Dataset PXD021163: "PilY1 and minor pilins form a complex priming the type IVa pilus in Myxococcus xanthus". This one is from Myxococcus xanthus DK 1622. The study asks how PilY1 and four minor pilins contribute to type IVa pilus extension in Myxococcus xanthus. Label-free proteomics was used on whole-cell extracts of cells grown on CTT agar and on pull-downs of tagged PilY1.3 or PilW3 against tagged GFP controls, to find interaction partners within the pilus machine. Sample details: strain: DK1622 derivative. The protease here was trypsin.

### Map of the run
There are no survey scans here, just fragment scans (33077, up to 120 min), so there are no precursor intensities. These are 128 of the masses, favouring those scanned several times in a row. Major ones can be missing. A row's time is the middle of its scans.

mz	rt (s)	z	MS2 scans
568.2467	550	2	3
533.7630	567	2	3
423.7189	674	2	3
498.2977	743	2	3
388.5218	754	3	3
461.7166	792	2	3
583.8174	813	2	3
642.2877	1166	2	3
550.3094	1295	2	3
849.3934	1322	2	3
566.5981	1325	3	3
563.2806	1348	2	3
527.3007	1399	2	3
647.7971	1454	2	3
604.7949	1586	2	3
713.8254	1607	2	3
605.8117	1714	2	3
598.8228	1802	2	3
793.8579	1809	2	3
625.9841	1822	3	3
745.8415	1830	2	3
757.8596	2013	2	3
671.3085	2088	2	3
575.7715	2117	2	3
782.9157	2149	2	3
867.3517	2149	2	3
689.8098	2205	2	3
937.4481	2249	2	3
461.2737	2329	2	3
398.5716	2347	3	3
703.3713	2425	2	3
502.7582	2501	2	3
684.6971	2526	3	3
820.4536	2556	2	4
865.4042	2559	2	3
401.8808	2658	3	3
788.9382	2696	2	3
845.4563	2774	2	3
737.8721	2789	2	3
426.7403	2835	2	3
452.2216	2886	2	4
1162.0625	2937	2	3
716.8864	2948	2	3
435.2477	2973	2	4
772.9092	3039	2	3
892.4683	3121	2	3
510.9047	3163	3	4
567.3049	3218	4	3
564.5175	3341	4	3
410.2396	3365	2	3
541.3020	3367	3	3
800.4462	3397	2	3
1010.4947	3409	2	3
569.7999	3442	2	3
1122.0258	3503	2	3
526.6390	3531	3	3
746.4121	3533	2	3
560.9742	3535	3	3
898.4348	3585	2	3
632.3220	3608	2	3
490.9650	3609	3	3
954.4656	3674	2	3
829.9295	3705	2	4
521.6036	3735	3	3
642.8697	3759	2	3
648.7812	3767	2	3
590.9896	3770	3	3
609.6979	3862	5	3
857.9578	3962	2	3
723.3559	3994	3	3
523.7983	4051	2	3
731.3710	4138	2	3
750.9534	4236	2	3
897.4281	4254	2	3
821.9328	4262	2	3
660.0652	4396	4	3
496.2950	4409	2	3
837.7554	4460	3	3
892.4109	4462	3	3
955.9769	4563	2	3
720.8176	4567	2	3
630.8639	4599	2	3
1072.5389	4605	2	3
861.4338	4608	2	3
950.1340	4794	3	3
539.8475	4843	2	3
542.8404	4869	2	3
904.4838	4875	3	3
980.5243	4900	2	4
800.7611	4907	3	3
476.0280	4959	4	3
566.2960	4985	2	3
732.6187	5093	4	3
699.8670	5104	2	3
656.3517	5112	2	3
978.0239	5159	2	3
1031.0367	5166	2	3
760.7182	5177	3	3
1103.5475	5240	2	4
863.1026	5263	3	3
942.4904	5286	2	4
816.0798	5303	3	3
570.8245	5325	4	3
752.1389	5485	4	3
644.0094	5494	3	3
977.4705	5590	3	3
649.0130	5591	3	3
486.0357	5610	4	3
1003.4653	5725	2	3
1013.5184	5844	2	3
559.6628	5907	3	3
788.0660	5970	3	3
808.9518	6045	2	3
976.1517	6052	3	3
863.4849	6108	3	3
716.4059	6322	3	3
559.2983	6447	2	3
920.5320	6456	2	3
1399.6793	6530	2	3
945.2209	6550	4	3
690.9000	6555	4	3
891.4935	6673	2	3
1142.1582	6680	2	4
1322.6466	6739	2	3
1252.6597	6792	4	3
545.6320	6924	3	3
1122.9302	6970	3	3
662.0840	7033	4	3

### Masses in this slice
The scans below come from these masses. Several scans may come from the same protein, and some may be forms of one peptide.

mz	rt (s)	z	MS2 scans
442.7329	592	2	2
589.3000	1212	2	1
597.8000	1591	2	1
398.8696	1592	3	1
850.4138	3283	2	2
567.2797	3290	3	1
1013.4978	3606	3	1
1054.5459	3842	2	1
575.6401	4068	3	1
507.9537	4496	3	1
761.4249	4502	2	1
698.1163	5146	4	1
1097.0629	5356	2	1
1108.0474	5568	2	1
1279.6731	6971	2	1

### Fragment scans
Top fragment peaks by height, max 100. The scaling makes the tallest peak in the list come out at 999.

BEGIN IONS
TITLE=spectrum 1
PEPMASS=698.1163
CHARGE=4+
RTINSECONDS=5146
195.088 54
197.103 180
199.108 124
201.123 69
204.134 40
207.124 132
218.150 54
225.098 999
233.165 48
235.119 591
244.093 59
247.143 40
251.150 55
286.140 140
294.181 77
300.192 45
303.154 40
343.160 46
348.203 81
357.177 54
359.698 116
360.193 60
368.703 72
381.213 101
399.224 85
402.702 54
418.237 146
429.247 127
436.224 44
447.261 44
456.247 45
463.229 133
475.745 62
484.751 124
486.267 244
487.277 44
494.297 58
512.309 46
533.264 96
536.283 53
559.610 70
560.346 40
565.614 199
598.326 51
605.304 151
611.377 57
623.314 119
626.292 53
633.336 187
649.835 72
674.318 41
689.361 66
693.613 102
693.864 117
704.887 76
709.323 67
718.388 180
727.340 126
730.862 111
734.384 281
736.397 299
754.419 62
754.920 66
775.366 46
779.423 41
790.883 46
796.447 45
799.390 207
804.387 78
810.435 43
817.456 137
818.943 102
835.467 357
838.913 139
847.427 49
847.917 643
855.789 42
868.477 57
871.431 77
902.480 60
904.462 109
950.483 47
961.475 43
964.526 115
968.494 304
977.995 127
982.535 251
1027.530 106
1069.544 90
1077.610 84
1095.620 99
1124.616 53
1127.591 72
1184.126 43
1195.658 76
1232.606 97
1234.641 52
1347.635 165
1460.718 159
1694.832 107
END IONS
Proposed sequence: HSPTLSLVFLPHLDYTPHTFGPNAK
Probability: 99%
Source protein: Type I phosphodiesterase/nucleotide pyrophosphatase family protein (MXAN_4303, Q1D4E5)
Marked peaks:
| m/z | ion |
|---|---|
| 197.103 | a2 |
| 199.108 | internal PT |
| 201.123 | y2-17 |
| 207.124 | internal PH-28 |
| 218.150 | y2 |
| 225.098 | b2 |
| 235.119 | internal PH |
| 247.143 | internal VF |
| 251.150 | internal HL |
| 300.192 | internal SLV |
| 303.154 | b6-18^2+ |
| 348.203 | internal LPH |
| 359.698 | b7-18^2+ |
| 368.703 | b7^2+ |
| 399.224 | internal SPTL |
| 418.237 | b8^2+ |
| 429.247 | y4 |
| 436.224 | y8^2+ |
| 447.261 | internal SLVF |
| 463.229 | internal PHLD |
| 475.745 | y9-18^2+ |
| 484.751 | y9^2+ |
| 486.267 | y5 |
| 512.309 | internal PTLSL |
| 533.264 | y14^3+ |
| 536.283 | b5 |
| 565.614 | y15^3+ |
| 605.304 | b6-18 |
| 611.377 | internal PTLSLV |
| 623.314 | b6 |
| 626.292 | internal PHLDY |
| 633.336 | y6 |
| 674.318 | y12^2+ |
| 693.613 | parent-18^4+ |
| 693.864 | parent-17^4+ |
| 718.388 | b7-18 |
| 727.340 | internal PHLDYT |
| 730.862 | y13^2+ |
| 734.384 | y7 |
| 736.397 | b7 |
| 779.423 | b14^2+ |
| 790.883 | y14-17^2+ |
| 799.390 | y14^2+ |
| 817.456 | b8-18 |
| 835.467 | b8 |
| 838.913 | y15-18^2+ |
| 847.917 | y15^2+ |
| 855.789 | y23^3+ |
| 902.480 | b16-18^2+ |
| 904.462 | y16^2+ |
| 950.483 | y9-18 |
| 964.526 | b9-18 |
| 968.494 | y9 |
| 977.995 | y17^2+ |
| 982.535 | b9 |
| 1027.530 | y18^2+ |
| 1069.544 | y10 |
| 1077.610 | b10-18 |
| 1095.620 | b10 |
| 1127.591 | y20^2+ |
| 1184.126 | y21^2+ |
| 1232.606 | y11 |
| 1234.641 | y22^2+ |
| 1347.635 | y12 |
| 1460.718 | y13 |
| 1694.832 | y15 |
Likely also present: LGDAVEVNVATNLVHSLGQR/3 at m/z 698.04, with b3 286.140, b4 357.177, b5 456.247, y7 796.447, y10 1124.616, y11 1195.658

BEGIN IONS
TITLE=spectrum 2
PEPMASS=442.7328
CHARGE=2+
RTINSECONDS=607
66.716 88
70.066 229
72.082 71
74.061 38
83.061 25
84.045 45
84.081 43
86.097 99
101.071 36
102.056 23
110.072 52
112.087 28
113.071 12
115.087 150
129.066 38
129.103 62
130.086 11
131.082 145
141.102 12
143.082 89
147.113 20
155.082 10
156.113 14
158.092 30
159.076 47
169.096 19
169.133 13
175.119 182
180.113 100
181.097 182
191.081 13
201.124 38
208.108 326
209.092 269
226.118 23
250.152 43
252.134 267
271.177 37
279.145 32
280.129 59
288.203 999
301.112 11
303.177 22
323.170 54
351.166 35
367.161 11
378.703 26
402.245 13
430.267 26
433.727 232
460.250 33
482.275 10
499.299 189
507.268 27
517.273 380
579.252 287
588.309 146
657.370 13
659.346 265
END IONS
Proposed sequence: QPAAGGDIR
Probability: 99%
Source protein: ATP synthase subunit c (atpE, Q1DF99)
Marked peaks:
| m/z | ion |
|---|---|
| 70.066 | imm. P |
| 84.045 | imm. Q-17 |
| 86.097 | imm. L/I |
| 101.071 | a1 |
| 112.087 | imm. R-17 |
| 115.087 | internal AA-28 |
| 129.066 | internal AG |
| 141.102 | internal PA-28 |
| 143.082 | internal AA |
| 158.092 | y1-17 |
| 169.096 | internal PA |
| 175.119 | y1 |
| 208.108 | b2-18 |
| 209.092 | b2-17 |
| 226.118 | b2 |
| 271.177 | y2-17 |
| 279.145 | b3-18 |
| 280.129 | b3-17 |
| 288.203 | y2 |
| 301.112 | internal AGGD |
| 351.166 | b4-17 |
| 378.703 | y8^2+ |
| 433.727 | parent-18^2+ |
| 460.250 | y4 |
| 517.273 | y5 |
| 579.252 | b7-18 |
| 588.309 | y6 |
| 659.346 | y7 |

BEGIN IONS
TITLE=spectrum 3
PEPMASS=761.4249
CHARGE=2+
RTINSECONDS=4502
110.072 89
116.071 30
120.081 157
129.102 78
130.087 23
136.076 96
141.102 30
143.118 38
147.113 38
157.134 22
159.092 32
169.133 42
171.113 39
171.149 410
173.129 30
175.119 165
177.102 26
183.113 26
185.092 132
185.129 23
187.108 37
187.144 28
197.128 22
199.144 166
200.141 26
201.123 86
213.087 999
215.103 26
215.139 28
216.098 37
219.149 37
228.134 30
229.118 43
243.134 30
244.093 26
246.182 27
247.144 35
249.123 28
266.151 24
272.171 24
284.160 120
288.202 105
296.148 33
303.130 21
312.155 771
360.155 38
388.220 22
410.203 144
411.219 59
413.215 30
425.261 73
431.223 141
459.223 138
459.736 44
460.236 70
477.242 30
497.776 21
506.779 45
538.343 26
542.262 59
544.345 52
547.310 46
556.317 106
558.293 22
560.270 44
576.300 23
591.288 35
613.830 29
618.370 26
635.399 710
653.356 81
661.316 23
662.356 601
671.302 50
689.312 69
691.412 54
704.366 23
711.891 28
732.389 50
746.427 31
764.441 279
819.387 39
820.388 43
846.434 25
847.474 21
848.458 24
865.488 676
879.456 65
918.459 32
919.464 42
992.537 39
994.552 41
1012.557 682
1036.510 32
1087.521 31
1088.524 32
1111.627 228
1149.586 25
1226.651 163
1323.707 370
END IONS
Proposed sequence: VVPDVFTEPLHLR
Probability: 99%
Source protein: Type I phosphodiesterase/nucleotide pyrophosphatase family protein (MXAN_4303, Q1D4E5)
Marked peaks:
| m/z | ion |
|---|---|
| 110.072 | imm. H |
| 120.081 | imm. F |
| 169.133 | internal VP-28 |
| 171.149 | a2 |
| 175.119 | y1 |
| 185.092 | internal PD-28 |
| 187.108 | internal DV-28 |
| 197.128 | internal VP |
| 199.144 | b2 |
| 213.087 | internal PD |
| 215.103 | internal DV |
| 219.149 | internal VF-28 |
| 247.144 | internal VF |
| 249.123 | internal FT |
| 288.202 | y2 |
| 312.155 | internal VPD |
| 425.261 | y3 |
| 459.223 | internal PDVF |
| 477.242 | internal EPLH |
| 497.776 | y8-18^2+ |
| 506.779 | y8^2+ |
| 538.343 | y4 |
| 547.310 | y9-18^2+ |
| 556.317 | y9^2+ |
| 560.270 | internal PDVFT |
| 613.830 | y10^2+ |
| 618.370 | y5-17 |
| 635.399 | y5 |
| 653.356 | y11-18^2+ |
| 662.356 | y11^2+ |
| 689.312 | internal PDVFTE |
| 711.891 | y12^2+ |
| 746.427 | y6-18 |
| 764.441 | y6 |
| 847.474 | y7-18 |
| 848.458 | y7-17 |
| 865.488 | y7 |
| 994.552 | y8-18 |
| 1012.557 | y8 |
| 1111.627 | y9 |
| 1226.651 | y10 |
| 1323.707 | y11 |

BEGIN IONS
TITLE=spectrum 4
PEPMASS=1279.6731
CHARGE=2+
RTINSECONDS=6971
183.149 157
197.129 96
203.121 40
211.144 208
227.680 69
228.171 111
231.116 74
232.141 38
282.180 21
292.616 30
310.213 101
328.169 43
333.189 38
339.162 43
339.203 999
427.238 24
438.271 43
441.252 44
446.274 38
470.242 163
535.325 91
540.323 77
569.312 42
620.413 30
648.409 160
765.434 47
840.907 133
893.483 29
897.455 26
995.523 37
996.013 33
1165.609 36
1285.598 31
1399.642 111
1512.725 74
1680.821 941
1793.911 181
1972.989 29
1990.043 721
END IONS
Proposed sequence: MVPLQPVLPALNC[Carbamidomethyl]TMQATFLTGR
Probability: 99%
Source protein: Type I phosphodiesterase/nucleotide pyrophosphatase family protein (MXAN_4303, Q1D4E5)
Marked peaks:
| m/z | ion |
|---|---|
| 183.149 | internal PL-28 |
| 197.129 | internal VP |
| 203.121 | a2 |
| 211.144 | internal PL |
| 231.116 | b2 |
| 232.141 | y2 |
| 282.180 | internal LPA |
| 310.213 | internal VPL |
| 328.169 | b3 |
| 333.189 | y3 |
| 339.203 | internal PLQ |
| 438.271 | internal VPLQ |
| 441.252 | b4 |
| 446.274 | y4 |
| 535.325 | internal PLQPV |
| 569.312 | b5 |
| 648.409 | internal PLQPVL |
| 765.434 | b7 |
| 840.907 | y15^2+ |
| 893.483 | y8 |
| 897.455 | y16^2+ |
| 995.523 | y18^2+ |
| 1285.598 | y11 |
| 1399.642 | y12 |
| 1512.725 | y13 |
| 1680.821 | y15 |
| 1793.911 | b16 |
| 1972.989 | y18-17 |
| 1990.043 | y18 |

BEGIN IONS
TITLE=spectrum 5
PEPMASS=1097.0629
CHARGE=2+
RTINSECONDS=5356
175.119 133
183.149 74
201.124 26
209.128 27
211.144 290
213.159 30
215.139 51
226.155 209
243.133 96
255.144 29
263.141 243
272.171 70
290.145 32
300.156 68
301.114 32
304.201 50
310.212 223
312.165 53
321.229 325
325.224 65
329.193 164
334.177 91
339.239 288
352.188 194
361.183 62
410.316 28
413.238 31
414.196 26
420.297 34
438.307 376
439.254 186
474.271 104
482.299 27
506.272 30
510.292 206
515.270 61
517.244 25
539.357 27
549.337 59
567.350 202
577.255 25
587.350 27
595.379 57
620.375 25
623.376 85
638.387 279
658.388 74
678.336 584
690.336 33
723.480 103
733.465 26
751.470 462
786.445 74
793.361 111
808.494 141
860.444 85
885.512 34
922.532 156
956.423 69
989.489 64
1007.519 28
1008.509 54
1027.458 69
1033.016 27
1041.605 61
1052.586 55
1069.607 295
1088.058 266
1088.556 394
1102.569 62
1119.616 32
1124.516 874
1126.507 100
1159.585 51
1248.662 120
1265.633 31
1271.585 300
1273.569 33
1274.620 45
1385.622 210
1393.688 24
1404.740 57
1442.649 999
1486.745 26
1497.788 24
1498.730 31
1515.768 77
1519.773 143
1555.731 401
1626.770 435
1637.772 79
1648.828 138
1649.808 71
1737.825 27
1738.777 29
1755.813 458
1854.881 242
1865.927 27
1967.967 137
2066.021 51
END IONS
Proposed sequence: KPLVEALGNFPAYDYWGPR
Probability: 99%
Source protein: Type I phosphodiesterase/nucleotide pyrophosphatase family protein (MXAN_4303, Q1D4E5)
Marked peaks:
| m/z | ion |
|---|---|
| 175.119 | y1 |
| 183.149 | internal PL-28 |
| 209.128 | b2-17 |
| 211.144 | internal PL |
| 213.159 | internal LV |
| 226.155 | b2 |
| 255.144 | y2-17 |
| 272.171 | y2 |
| 300.156 | internal VEA |
| 310.212 | internal PLV |
| 312.165 | y3-17 |
| 321.229 | b3-18 |
| 329.193 | y3 |
| 339.239 | b3 |
| 410.316 | a4 |
| 413.238 | internal LVEA |
| 420.297 | b4-18 |
| 438.307 | b4 |
| 439.254 | internal PLVE |
| 510.292 | internal PLVEA |
| 515.270 | y4 |
| 539.357 | a5 |
| 549.337 | b5-18 |
| 567.350 | b5 |
| 620.375 | b6-18 |
| 623.376 | internal PLVEAL |
| 638.387 | b6 |
| 678.336 | y5 |
| 723.480 | a7 |
| 733.465 | b7-18 |
| 751.470 | b7 |
| 793.361 | y6 |
| 808.494 | b8 |
| 922.532 | b9 |
| 956.423 | y7 |
| 1027.458 | y8 |
| 1033.016 | y18^2+ |
| 1041.605 | a10 |
| 1052.586 | b10-17 |
| 1069.607 | b10 |
| 1088.058 | parent-18^2+ |
| 1088.556 | parent-17^2+ |
| 1124.516 | y9 |
| 1271.585 | y10 |
| 1385.622 | y11 |
| 1442.649 | y12 |
| 1555.731 | y13 |
| 1626.770 | y14 |
| 1738.777 | y15-17 |
| 1755.813 | y15 |
| 1854.881 | y16 |
| 1967.967 | y17 |

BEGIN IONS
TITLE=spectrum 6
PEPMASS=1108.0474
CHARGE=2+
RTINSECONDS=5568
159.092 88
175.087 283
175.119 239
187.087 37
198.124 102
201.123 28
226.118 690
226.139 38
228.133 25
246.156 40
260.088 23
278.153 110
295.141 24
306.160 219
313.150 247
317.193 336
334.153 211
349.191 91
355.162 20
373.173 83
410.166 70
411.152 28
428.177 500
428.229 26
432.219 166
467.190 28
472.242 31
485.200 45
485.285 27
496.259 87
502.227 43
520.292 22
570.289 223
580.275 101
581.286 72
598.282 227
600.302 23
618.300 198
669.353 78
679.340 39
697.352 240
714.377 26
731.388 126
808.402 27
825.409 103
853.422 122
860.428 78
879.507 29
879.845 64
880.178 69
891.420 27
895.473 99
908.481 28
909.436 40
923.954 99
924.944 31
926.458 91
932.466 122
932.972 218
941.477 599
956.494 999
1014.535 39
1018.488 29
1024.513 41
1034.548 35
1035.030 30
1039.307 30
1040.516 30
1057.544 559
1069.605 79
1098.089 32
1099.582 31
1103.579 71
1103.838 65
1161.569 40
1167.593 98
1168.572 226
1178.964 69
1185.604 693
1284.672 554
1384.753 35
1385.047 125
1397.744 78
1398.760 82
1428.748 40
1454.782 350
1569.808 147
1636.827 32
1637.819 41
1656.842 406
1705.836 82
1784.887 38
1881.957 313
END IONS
Proposed sequence: FWPQSDGLVQTPQLWDAAR
Probability: 99%
Source protein: Type I phosphodiesterase/nucleotide pyrophosphatase family protein (MXAN_4303, Q1D4E5)
Marked peaks:
| m/z | ion |
|---|---|
| 159.092 | imm. W |
| 175.119 | y1 |
| 198.124 | internal PQ-28 |
| 226.118 | internal PQ |
| 228.133 | internal VQ |
| 246.156 | y2 |
| 260.088 | internal SDG |
| 295.141 | internal PQS-18 |
| 306.160 | a2 |
| 313.150 | internal PQS |
| 317.193 | y3 |
| 334.153 | b2 |
| 373.173 | internal SDGL |
| 428.177 | internal PQSD |
| 428.229 | internal QLW |
| 432.219 | y4 |
| 485.200 | internal PQSDG |
| 598.282 | internal PQSDGL |
| 618.300 | y5 |
| 731.388 | y6 |
| 932.466 | y17-18^2+ |
| 932.972 | y17-17^2+ |
| 941.477 | y17^2+ |
| 956.494 | y8 |
| 1040.516 | y9-17 |
| 1057.544 | y9 |
| 1167.593 | y10-18 |
| 1168.572 | y10-17 |
| 1185.604 | y10 |
| 1284.672 | y11 |
| 1397.744 | y12 |
| 1454.782 | y13 |
| 1569.808 | y14 |
| 1656.842 | y15 |
| 1784.887 | y16 |
| 1881.957 | y17 |

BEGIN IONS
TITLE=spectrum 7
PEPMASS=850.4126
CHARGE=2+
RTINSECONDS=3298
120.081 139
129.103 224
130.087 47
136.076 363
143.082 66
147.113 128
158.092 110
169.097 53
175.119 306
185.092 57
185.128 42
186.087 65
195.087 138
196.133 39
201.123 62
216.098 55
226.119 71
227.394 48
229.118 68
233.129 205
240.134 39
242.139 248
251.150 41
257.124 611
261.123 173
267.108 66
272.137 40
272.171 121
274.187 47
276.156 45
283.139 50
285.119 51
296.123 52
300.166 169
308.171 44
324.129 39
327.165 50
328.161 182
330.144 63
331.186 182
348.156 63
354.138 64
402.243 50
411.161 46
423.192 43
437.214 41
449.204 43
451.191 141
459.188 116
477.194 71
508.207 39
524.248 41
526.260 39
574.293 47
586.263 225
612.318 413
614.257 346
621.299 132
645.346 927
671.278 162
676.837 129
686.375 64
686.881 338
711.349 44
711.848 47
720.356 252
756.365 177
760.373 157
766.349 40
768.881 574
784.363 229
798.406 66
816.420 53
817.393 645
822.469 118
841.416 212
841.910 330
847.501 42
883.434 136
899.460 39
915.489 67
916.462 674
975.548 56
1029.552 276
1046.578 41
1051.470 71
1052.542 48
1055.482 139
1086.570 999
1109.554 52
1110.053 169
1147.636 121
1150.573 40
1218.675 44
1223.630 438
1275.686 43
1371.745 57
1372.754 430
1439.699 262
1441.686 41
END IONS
Proposed sequence: YPSEHGIVGDGWLNR
Probability: 99%
Source protein: Type I phosphodiesterase/nucleotide pyrophosphatase family protein (MXAN_4303, Q1D4E5)
Marked peaks:
| m/z | ion |
|---|---|
| 136.076 | imm. Y |
| 158.092 | y1-17 |
| 175.119 | y1 |
| 185.092 | internal PS |
| 195.087 | internal HG |
| 233.129 | a2 |
| 261.123 | b2 |
| 267.108 | internal EH |
| 272.137 | y2-17 |
| 308.171 | internal HGI |
| 324.129 | internal EHG |
| 330.144 | b3-18 |
| 348.156 | b3 |
| 402.243 | y3 |
| 411.161 | internal SEHG |
| 437.214 | internal EHGI |
| 449.204 | a4 |
| 451.191 | internal PSEH |
| 459.188 | b4-18 |
| 477.194 | b4 |
| 586.263 | a5 |
| 612.318 | y11^2+ |
| 614.257 | b5 |
| 621.299 | internal PSEHGI |
| 645.346 | y5 |
| 671.278 | b6 |
| 676.837 | y12^2+ |
| 711.349 | y13-18^2+ |
| 711.848 | y13-17^2+ |
| 720.356 | y13^2+ |
| 756.365 | a7 |
| 760.373 | y6 |
| 766.349 | b7-18 |
| 768.881 | y14^2+ |
| 784.363 | b7 |
| 817.393 | y7 |
| 841.416 | parent-18^2+ |
| 883.434 | b8 |
| 916.462 | y8 |
| 1029.552 | y9 |
| 1055.482 | b10 |
| 1086.570 | y10 |
| 1223.630 | y11 |
| 1439.699 | y13 |

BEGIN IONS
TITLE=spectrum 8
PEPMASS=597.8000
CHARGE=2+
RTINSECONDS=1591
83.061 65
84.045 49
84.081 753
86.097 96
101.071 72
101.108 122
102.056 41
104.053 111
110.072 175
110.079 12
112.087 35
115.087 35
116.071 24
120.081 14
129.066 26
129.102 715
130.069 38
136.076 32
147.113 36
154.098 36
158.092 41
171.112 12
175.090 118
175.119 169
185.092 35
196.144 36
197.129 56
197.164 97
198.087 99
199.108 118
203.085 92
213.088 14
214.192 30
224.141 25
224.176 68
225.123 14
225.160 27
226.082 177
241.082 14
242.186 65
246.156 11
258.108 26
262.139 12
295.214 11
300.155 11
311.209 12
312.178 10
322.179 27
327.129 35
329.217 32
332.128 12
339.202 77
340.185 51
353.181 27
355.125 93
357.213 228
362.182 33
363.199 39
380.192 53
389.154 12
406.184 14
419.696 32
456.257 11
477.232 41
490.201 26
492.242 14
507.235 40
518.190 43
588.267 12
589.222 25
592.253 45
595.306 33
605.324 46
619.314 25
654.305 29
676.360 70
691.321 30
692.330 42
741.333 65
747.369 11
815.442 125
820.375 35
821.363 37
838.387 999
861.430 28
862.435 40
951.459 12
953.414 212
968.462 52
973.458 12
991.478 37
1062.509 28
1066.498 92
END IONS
Proposed sequence: KLDPSFTC[Carbamidomethyl]AR
Probability: 99%
Source protein: Type I phosphodiesterase/nucleotide pyrophosphatase family protein (MXAN_4303, Q1D4E5)
Marked peaks:
| m/z | ion |
|---|---|
| 84.081 | imm. K-17 |
| 86.097 | imm. L/I |
| 101.108 | a1 |
| 112.087 | imm. R-17 |
| 120.081 | imm. F |
| 158.092 | y1-17 |
| 175.119 | y1 |
| 214.192 | a2 |
| 224.176 | b2-18 |
| 225.160 | b2-17 |
| 242.186 | b2 |
| 246.156 | y2 |
| 329.217 | a3 |
| 339.202 | b3-18 |
| 340.185 | b3-17 |
| 357.213 | b3 |
| 406.184 | y3 |
| 419.696 | y7^2+ |
| 507.235 | y4 |
| 654.305 | y5 |
| 741.333 | y6 |
| 820.375 | y7-18 |
| 821.363 | y7-17 |
| 838.387 | y7 |
| 953.414 | y8 |
| 1066.498 | y9 |

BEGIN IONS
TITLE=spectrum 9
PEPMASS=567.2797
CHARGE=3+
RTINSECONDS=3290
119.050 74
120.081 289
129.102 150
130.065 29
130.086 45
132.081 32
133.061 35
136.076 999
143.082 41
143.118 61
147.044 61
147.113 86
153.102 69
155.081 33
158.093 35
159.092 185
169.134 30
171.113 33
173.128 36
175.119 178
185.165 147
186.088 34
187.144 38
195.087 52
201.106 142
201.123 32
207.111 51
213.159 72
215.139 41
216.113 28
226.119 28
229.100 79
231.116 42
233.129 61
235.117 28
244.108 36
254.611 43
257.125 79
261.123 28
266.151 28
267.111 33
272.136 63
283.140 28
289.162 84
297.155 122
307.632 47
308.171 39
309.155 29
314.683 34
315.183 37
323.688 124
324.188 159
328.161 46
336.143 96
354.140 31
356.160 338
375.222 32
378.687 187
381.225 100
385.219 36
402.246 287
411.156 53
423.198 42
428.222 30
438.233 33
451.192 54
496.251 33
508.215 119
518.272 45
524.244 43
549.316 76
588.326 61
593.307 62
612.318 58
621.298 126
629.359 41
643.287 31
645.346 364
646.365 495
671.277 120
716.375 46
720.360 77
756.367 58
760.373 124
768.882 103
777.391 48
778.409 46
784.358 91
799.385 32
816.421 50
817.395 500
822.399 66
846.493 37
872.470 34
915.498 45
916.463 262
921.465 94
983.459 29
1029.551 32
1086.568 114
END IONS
The same neutral mass as scan 7, at another charge and at about the same time. Recurring here: scan 7's y6, y7, y8, y9, y10, y11^2+, y13^2+ and y14^2+.
Proposed sequence: YPSEHGIVGDGWLNR
Probability: 99%
Source protein: Type I phosphodiesterase/nucleotide pyrophosphatase family protein (MXAN_4303, Q1D4E5)
Marked peaks:
| m/z | ion |
|---|---|
| 136.076 | imm. Y |
| 143.118 | internal GI-28 |
| 158.093 | y1-17 |
| 159.092 | imm. W |
| 171.113 | internal GI |
| 175.119 | y1 |
| 185.165 | internal IV-28 |
| 195.087 | internal HG |
| 213.159 | internal IV |
| 216.113 | internal GW-28 |
| 233.129 | a2 |
| 244.108 | internal GW |
| 261.123 | b2 |
| 267.111 | internal EH |
| 272.136 | y2-17 |
| 289.162 | y2 |
| 307.632 | b5^2+ |
| 308.171 | internal HGI |
| 336.143 | b6^2+ |
| 354.140 | internal SEH |
| 385.219 | y3-17 |
| 402.246 | y3 |
| 451.192 | internal PSEH |
| 508.215 | internal PSEHG |
| 588.326 | y4 |
| 612.318 | y11^2+ |
| 621.298 | internal PSEHGI |
| 643.287 | a6 |
| 645.346 | y5 |
| 671.277 | b6 |
| 720.360 | y13^2+ |
| 756.367 | a7 |
| 760.373 | y6 |
| 768.882 | y14^2+ |
| 784.358 | b7 |
| 799.385 | y7-18 |
| 817.395 | y7 |
| 916.463 | y8 |
| 1029.551 | y9 |
| 1086.568 | y10 |

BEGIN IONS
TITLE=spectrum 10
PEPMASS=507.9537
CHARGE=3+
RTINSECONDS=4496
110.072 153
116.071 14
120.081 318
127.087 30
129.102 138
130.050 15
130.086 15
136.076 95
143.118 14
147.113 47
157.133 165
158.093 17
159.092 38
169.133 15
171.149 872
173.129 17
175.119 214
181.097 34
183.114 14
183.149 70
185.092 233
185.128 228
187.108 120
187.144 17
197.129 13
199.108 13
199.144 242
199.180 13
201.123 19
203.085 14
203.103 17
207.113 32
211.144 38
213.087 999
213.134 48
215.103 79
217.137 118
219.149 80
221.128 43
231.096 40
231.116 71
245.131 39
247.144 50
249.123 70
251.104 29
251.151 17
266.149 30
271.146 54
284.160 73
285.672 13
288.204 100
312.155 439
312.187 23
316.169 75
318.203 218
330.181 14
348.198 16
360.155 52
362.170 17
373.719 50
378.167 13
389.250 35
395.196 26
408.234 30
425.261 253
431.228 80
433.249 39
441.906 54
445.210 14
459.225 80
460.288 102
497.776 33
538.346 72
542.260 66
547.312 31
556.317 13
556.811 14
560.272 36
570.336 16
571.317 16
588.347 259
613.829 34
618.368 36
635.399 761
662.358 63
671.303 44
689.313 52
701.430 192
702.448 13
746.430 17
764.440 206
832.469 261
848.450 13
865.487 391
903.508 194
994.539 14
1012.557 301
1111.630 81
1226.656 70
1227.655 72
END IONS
The same neutral mass as scan 3, in a different charge state and at about the same time. Shared peaks include that scan's y6, y7, y8, y9, y9^2+, y10, y10^2+ and y11^2+.
Proposed sequence: VVPDVFTEPLHLR
Probability: 99%
Source protein: Type I phosphodiesterase/nucleotide pyrophosphatase family protein (MXAN_4303, Q1D4E5)
Marked peaks:
| m/z | ion |
|---|---|
| 110.072 | imm. H |
| 120.081 | imm. F |
| 158.093 | y1-17 |
| 169.133 | internal VP-28 |
| 171.149 | a2 |
| 175.119 | y1 |
| 183.149 | internal PL-28 |
| 185.092 | internal PD-28 |
| 187.108 | internal DV-28 |
| 197.129 | internal VP |
| 199.144 | b2 |
| 203.103 | internal TE-28 |
| 211.144 | internal PL |
| 213.087 | internal PD |
| 213.134 | y3^2+ |
| 215.103 | internal DV |
| 219.149 | internal VF-28 |
| 221.128 | internal FT-28 |
| 231.096 | internal TE |
| 247.144 | internal VF |
| 249.123 | internal FT |
| 251.151 | internal LH |
| 288.204 | y2 |
| 312.155 | internal VPD |
| 318.203 | y5^2+ |
| 360.155 | internal FTE-18 |
| 362.170 | internal DVF |
| 373.719 | y6-18^2+ |
| 378.167 | internal FTE |
| 408.234 | y3-17 |
| 425.261 | y3 |
| 433.249 | y7^2+ |
| 441.906 | y11^3+ |
| 459.225 | internal PDVF |
| 497.776 | y8-18^2+ |
| 538.346 | y4 |
| 547.312 | y9-18^2+ |
| 556.317 | y9^2+ |
| 560.272 | internal PDVFT |
| 613.829 | y10^2+ |
| 618.368 | y5-17 |
| 635.399 | y5 |
| 662.358 | y11^2+ |
| 689.313 | internal PDVFTE |
| 746.430 | y6-18 |
| 764.440 | y6 |
| 865.487 | y7 |
| 994.539 | y8-18 |
| 1012.557 | y8 |
| 1111.630 | y9 |
| 1226.656 | y10 |
| 1227.655 | y10 isotope |

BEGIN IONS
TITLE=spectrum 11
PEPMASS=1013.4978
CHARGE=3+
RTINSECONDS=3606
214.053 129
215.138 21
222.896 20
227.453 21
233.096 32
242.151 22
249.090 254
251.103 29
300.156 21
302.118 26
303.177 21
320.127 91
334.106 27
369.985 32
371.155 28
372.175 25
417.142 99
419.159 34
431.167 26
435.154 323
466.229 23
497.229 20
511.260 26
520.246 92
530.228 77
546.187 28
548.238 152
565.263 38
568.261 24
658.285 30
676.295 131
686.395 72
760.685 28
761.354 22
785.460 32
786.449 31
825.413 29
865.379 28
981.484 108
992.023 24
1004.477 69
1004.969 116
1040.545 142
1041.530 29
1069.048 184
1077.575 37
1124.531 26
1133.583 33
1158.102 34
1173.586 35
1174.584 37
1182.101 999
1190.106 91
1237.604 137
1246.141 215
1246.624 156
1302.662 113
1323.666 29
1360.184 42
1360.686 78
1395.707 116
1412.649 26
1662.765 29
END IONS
Proposed sequence: TM[Oxidation]ADIQPEGPPPRPAAMGQYEVGIVNQR
Probability: 90%
Source protein: Uncharacterized protein (MXAN_6084, Q1CZF4)
Marked peaks:
| m/z | ion |
|---|---|
| 242.151 | internal IQ |
| 249.090 | b2 |
| 300.156 | internal ADI |
| 302.118 | b3-18 |
| 303.177 | y2 |
| 320.127 | b3 |
| 334.106 | internal M[Oxidation]AD |
| 371.155 | b4-64 |
| 417.142 | b4-18 |
| 435.154 | b4 |
| 520.246 | a5 |
| 530.228 | b5-18 |
| 548.238 | b5 |
| 658.285 | b6-18 |
| 676.295 | b6 |
| 686.395 | y6 |
| 785.460 | y7 |
| 992.023 | y18^2+ |
| 1040.545 | y19^2+ |
| 1069.048 | y20^2+ |
| 1077.575 | y9 |
| 1133.583 | y21^2+ |
| 1173.586 | y22-17^2+ |
| 1182.101 | y22^2+ |
| 1237.604 | y23-17^2+ |
| 1246.141 | y23^2+ |
| 1302.662 | y24^2+ |
| 1360.184 | y25^2+ |
| 1360.686 | y25^2+ isotope |
| 1395.707 | y26^2+ |

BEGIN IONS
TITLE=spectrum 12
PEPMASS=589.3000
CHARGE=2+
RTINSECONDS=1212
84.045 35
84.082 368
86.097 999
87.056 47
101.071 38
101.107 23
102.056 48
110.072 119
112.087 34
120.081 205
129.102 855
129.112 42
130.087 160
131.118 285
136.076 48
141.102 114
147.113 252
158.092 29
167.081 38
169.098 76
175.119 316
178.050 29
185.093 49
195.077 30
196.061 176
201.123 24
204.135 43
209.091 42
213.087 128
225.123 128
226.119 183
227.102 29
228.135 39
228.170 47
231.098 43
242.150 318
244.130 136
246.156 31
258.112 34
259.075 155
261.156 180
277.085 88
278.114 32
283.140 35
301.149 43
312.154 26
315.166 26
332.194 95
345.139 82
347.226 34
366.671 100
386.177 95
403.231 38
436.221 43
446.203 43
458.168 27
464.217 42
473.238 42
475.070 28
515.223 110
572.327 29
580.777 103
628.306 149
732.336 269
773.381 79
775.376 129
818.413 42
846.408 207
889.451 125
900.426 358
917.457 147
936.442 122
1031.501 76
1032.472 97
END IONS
Proposed sequence: RNDEIFAANK
Probability: 99%
Source protein: histidine kinase (MXAN_2606, Q1D948)
Marked peaks:
| m/z | ion |
|---|---|
| 84.045 | imm. E-18 |
| 84.082 | imm. K-17 |
| 86.097 | imm. L/I |
| 87.056 | imm. N |
| 101.107 | imm. K |
| 102.056 | imm. E |
| 112.087 | imm. R-17 |
| 120.081 | imm. F |
| 129.102 | y1-18 |
| 129.112 | a1 |
| 130.087 | y1-17 |
| 147.113 | y1 |
| 244.130 | y2-17 |
| 261.156 | y2 |
| 315.166 | y3-17 |
| 332.194 | y3 |
| 386.177 | b3 |
| 403.231 | y4 |
| 515.223 | b4 |
| 628.306 | b5 |
| 775.376 | b6 |
| 818.413 | a7 |
| 846.408 | b7 |
| 889.451 | y8-18 |
| 900.426 | b8-17 |
| 917.457 | b8 |
| 1031.501 | b9 |

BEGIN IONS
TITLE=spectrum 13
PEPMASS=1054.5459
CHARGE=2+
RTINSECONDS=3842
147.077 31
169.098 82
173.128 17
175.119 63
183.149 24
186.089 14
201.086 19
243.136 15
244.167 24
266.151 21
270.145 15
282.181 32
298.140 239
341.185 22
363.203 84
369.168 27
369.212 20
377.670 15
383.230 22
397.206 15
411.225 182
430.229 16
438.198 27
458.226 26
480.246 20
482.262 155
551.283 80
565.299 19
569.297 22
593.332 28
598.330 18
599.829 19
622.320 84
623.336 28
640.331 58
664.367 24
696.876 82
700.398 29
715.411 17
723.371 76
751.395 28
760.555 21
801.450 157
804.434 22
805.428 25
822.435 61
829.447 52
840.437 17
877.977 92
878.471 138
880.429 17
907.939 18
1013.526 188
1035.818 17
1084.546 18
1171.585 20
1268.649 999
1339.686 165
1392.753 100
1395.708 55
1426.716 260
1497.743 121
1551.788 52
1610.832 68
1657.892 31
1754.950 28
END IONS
Proposed sequence: TVPAELASAPSAPDTPELSVR
Probability: 99%
Source protein: histidine kinase (MXAN_2606, Q1D948)
Marked peaks:
| m/z | ion |
|---|---|
| 169.098 | internal PA |
| 173.128 | a2 |
| 175.119 | y1 |
| 201.086 | internal AE |
| 243.136 | internal EL |
| 298.140 | internal PAE |
| 369.212 | b4 |
| 397.206 | internal VPAE |
| 411.225 | internal PAEL |
| 480.246 | b5-18 |
| 482.262 | internal PAELA |
| 593.332 | b6-18 |
| 664.367 | b7-18 |
| 700.398 | y6 |
| 751.395 | b8-18 |
| 801.450 | y7 |
| 822.435 | b9-18 |
| 840.437 | b9 |
| 1013.526 | y9 |
| 1084.546 | y10 |
| 1171.585 | y11 |
| 1268.649 | y12 |
| 1339.686 | y13 |
| 1426.716 | y14 |
| 1497.743 | y15 |
| 1610.832 | y16 |

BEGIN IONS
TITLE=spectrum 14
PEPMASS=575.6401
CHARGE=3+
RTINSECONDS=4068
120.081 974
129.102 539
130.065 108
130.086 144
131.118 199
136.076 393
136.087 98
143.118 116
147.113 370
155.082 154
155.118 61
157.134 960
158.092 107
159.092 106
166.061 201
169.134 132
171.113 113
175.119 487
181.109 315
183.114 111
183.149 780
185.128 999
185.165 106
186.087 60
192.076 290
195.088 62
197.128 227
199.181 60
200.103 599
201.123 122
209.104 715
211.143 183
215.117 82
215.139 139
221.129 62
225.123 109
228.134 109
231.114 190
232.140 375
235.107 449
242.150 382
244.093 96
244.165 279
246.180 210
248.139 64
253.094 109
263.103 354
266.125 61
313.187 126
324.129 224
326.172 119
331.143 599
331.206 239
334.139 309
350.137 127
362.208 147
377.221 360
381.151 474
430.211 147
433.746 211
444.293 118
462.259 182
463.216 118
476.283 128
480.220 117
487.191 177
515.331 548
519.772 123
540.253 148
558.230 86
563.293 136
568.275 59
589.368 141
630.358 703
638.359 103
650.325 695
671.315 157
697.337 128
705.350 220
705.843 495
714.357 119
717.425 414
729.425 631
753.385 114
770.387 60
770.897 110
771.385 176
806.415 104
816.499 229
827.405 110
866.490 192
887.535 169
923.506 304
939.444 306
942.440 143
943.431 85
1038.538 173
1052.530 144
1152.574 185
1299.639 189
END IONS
Proposed sequence: LALQFNDGHVDALVGR
Probability: 99%
Source protein: Tetratricopeptide repeat protein (MXAN_2459, Q1D9J4)
Marked peaks:
| m/z | ion |
|---|---|
| 120.081 | imm. F |
| 157.134 | a2 |
| 158.092 | y1-17 |
| 175.119 | y1 |
| 185.128 | b2 |
| 215.117 | y2-17 |
| 232.140 | y2 |
| 313.187 | internal ALQ |
| 331.206 | y3 |
| 433.746 | y8^2+ |
| 444.293 | y4 |
| 462.259 | y9^2+ |
| 515.331 | y5 |
| 519.772 | y10^2+ |
| 568.275 | y11-17^2+ |
| 630.358 | y6 |
| 650.325 | y12^2+ |
| 705.350 | y13-18^2+ |
| 705.843 | y13-17^2+ |
| 714.357 | y13^2+ |
| 729.425 | y7 |
| 770.897 | y14^2+ |
| 806.415 | y15^2+ |
| 866.490 | y8 |
| 923.506 | y9 |
| 1038.538 | y10 |
| 1152.574 | y11 |
| 1299.639 | y12 |

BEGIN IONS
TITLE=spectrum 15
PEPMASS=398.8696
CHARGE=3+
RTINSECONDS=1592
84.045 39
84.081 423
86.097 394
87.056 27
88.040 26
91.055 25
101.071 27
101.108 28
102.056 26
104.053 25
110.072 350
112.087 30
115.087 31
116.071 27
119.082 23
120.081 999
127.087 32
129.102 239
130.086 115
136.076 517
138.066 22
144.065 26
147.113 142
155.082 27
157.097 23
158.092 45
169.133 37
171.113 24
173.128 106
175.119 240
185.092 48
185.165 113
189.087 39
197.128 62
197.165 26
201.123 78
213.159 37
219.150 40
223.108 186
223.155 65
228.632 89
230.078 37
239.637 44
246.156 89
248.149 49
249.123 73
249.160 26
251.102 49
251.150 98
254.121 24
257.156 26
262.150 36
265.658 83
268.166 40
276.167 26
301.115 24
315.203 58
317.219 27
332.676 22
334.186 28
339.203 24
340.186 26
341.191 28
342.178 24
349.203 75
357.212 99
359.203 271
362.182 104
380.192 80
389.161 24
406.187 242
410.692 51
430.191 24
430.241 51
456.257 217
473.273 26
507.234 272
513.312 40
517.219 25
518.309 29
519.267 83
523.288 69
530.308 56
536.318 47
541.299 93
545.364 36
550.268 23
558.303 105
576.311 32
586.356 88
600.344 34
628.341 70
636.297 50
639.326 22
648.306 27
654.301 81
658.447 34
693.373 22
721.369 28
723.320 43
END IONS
The same neutral mass as scan 8, in a different charge state and at about the same time. The peaks in common include scan 8's b3, y1, y2, y3, y4 and y5.
Proposed sequence: KLDPSFTC[Carbamidomethyl]AR
Probability: 99%
Source protein: Type I phosphodiesterase/nucleotide pyrophosphatase family protein (MXAN_4303, Q1D4E5)
Marked peaks:
| m/z | ion |
|---|---|
| 84.081 | imm. K-17 |
| 86.097 | imm. L/I |
| 88.040 | imm. D |
| 101.108 | a1 |
| 112.087 | imm. R-17 |
| 120.081 | imm. F |
| 158.092 | y1-17 |
| 175.119 | y1 |
| 246.156 | y2 |
| 254.121 | y4^2+ |
| 262.150 | b5-18^2+ |
| 339.203 | b3-18 |
| 340.186 | b3-17 |
| 357.212 | b3 |
| 389.161 | y3-17 |
| 406.187 | y3 |
| 410.692 | y7-18^2+ |
| 507.234 | y4 |
| 523.288 | b5-18 |
| 541.299 | b5 |
| 636.297 | y5-18 |
| 654.301 | y5 |
| 723.320 | y6-18 |

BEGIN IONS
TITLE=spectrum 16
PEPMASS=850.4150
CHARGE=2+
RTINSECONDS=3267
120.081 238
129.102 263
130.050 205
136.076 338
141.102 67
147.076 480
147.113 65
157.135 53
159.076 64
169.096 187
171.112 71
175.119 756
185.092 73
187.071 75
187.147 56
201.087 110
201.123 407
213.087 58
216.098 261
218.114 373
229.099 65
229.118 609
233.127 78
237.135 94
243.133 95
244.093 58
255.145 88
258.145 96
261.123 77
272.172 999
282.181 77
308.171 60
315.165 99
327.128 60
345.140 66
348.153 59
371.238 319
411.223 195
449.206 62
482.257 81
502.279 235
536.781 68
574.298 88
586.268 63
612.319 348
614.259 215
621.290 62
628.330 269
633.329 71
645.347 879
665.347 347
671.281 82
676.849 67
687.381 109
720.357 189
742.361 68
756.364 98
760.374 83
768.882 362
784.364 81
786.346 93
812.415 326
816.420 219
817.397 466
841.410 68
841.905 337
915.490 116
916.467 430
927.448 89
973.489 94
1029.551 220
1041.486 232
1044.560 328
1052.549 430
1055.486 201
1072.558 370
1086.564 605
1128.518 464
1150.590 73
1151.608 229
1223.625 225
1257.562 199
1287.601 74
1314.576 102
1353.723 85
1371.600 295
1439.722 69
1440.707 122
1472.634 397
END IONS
The same neutral mass as scan 9, in a different charge state and at about the same time. The peaks in common include scan 9's y6, y7, y8, y9, y10, y11^2+, y13^2+ and y14^2+.
Proposed sequence: YPSEHGIVGDGWLNR
Probability: 99%
Source protein: Type I phosphodiesterase/nucleotide pyrophosphatase family protein (MXAN_4303, Q1D4E5)
Marked peaks:
| m/z | ion |
|---|---|
| 136.076 | imm. Y |
| 175.119 | y1 |
| 233.127 | a2 |
| 261.123 | b2 |
| 308.171 | internal HGI |
| 348.153 | b3 |
| 586.268 | a5 |
| 612.319 | y11^2+ |
| 614.259 | b5 |
| 628.330 | y5-17 |
| 645.347 | y5 |
| 671.281 | b6 |
| 676.849 | y12^2+ |
| 720.357 | y13^2+ |
| 742.361 | y6-18 |
| 760.374 | y6 |
| 768.882 | y14^2+ |
| 784.364 | b7 |
| 817.397 | y7 |
| 841.410 | parent-18^2+ |
| 841.905 | parent-17^2+ |
| 916.467 | y8 |
| 1029.551 | y9 |
| 1055.486 | b10 |
| 1086.564 | y10 |
| 1223.625 | y11 |
| 1439.722 | y13 |
Likely also present: VETGGESNDFYMVPR/2 at m/z 850.88, with b2 229.118, y2 272.172, y3 371.238, y4 502.279, y5 665.347, y6 812.415, y8 1041.486, y9 1128.518, y10 1257.562, y11 1314.576, y12 1371.600

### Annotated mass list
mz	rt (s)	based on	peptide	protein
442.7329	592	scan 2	QPAAGGDIR	atpE
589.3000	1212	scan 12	RNDEIFAANK	histidine kinase (Q1D948)
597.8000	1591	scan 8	KLDPSFTC[Carbamidomethyl]AR	Type I phosphodiesterase/nucleotide pyrophosphatase family protein (Q1D4E5)
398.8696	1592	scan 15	KLDPSFTC[Carbamidomethyl]AR	Type I phosphodiesterase/nucleotide pyrophosphatase family protein (Q1D4E5)
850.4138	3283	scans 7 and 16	YPSEHGIVGDGWLNR	Type I phosphodiesterase/nucleotide pyrophosphatase family protein (Q1D4E5)
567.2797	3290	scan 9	YPSEHGIVGDGWLNR	Type I phosphodiesterase/nucleotide pyrophosphatase family protein (Q1D4E5)
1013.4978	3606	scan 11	TM[Oxidation]ADIQPEGPPPRPAAMGQYEVGIVNQR	Uncharacterized protein (Q1CZF4)
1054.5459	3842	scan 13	TVPAELASAPSAPDTPELSVR	histidine kinase (Q1D948)
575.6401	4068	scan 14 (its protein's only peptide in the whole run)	LALQFNDGHVDALVGR	Tetratricopeptide repeat protein (Q1D9J4) (rests on one peptide)
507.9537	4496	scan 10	VVPDVFTEPLHLR	Type I phosphodiesterase/nucleotide pyrophosphatase family protein (Q1D4E5)
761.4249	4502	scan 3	VVPDVFTEPLHLR	Type I phosphodiesterase/nucleotide pyrophosphatase family protein (Q1D4E5)
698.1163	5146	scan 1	HSPTLSLVFLPHLDYTPHTFGPNAK	Type I phosphodiesterase/nucleotide pyrophosphatase family protein (Q1D4E5)
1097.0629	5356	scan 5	KPLVEALGNFPAYDYWGPR	Type I phosphodiesterase/nucleotide pyrophosphatase family protein (Q1D4E5)
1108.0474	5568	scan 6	FWPQSDGLVQTPQLWDAAR	Type I phosphodiesterase/nucleotide pyrophosphatase family protein (Q1D4E5)
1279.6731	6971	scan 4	MVPLQPVLPALNC[Carbamidomethyl]TMQATFLTGR	Type I phosphodiesterase/nucleotide pyrophosphatase family protein (Q1D4E5)

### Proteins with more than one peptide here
- Scans 1, 3, 4, 5, 6, 7, 8, 9, 10, 15 and 16: 7 peptides of Type I phosphodiesterase/nucleotide pyrophosphatase family protein (MXAN_4303, Q1D4E5). These scans cover residues 33-70, 77-105, 132-163 and 183-207 of its 461 residues.
- Scans 12 and 13: 2 peptides of histidine kinase (MXAN_2606, Q1D948). These scans cover residues 2-22 and 277-286 of its 970 residues.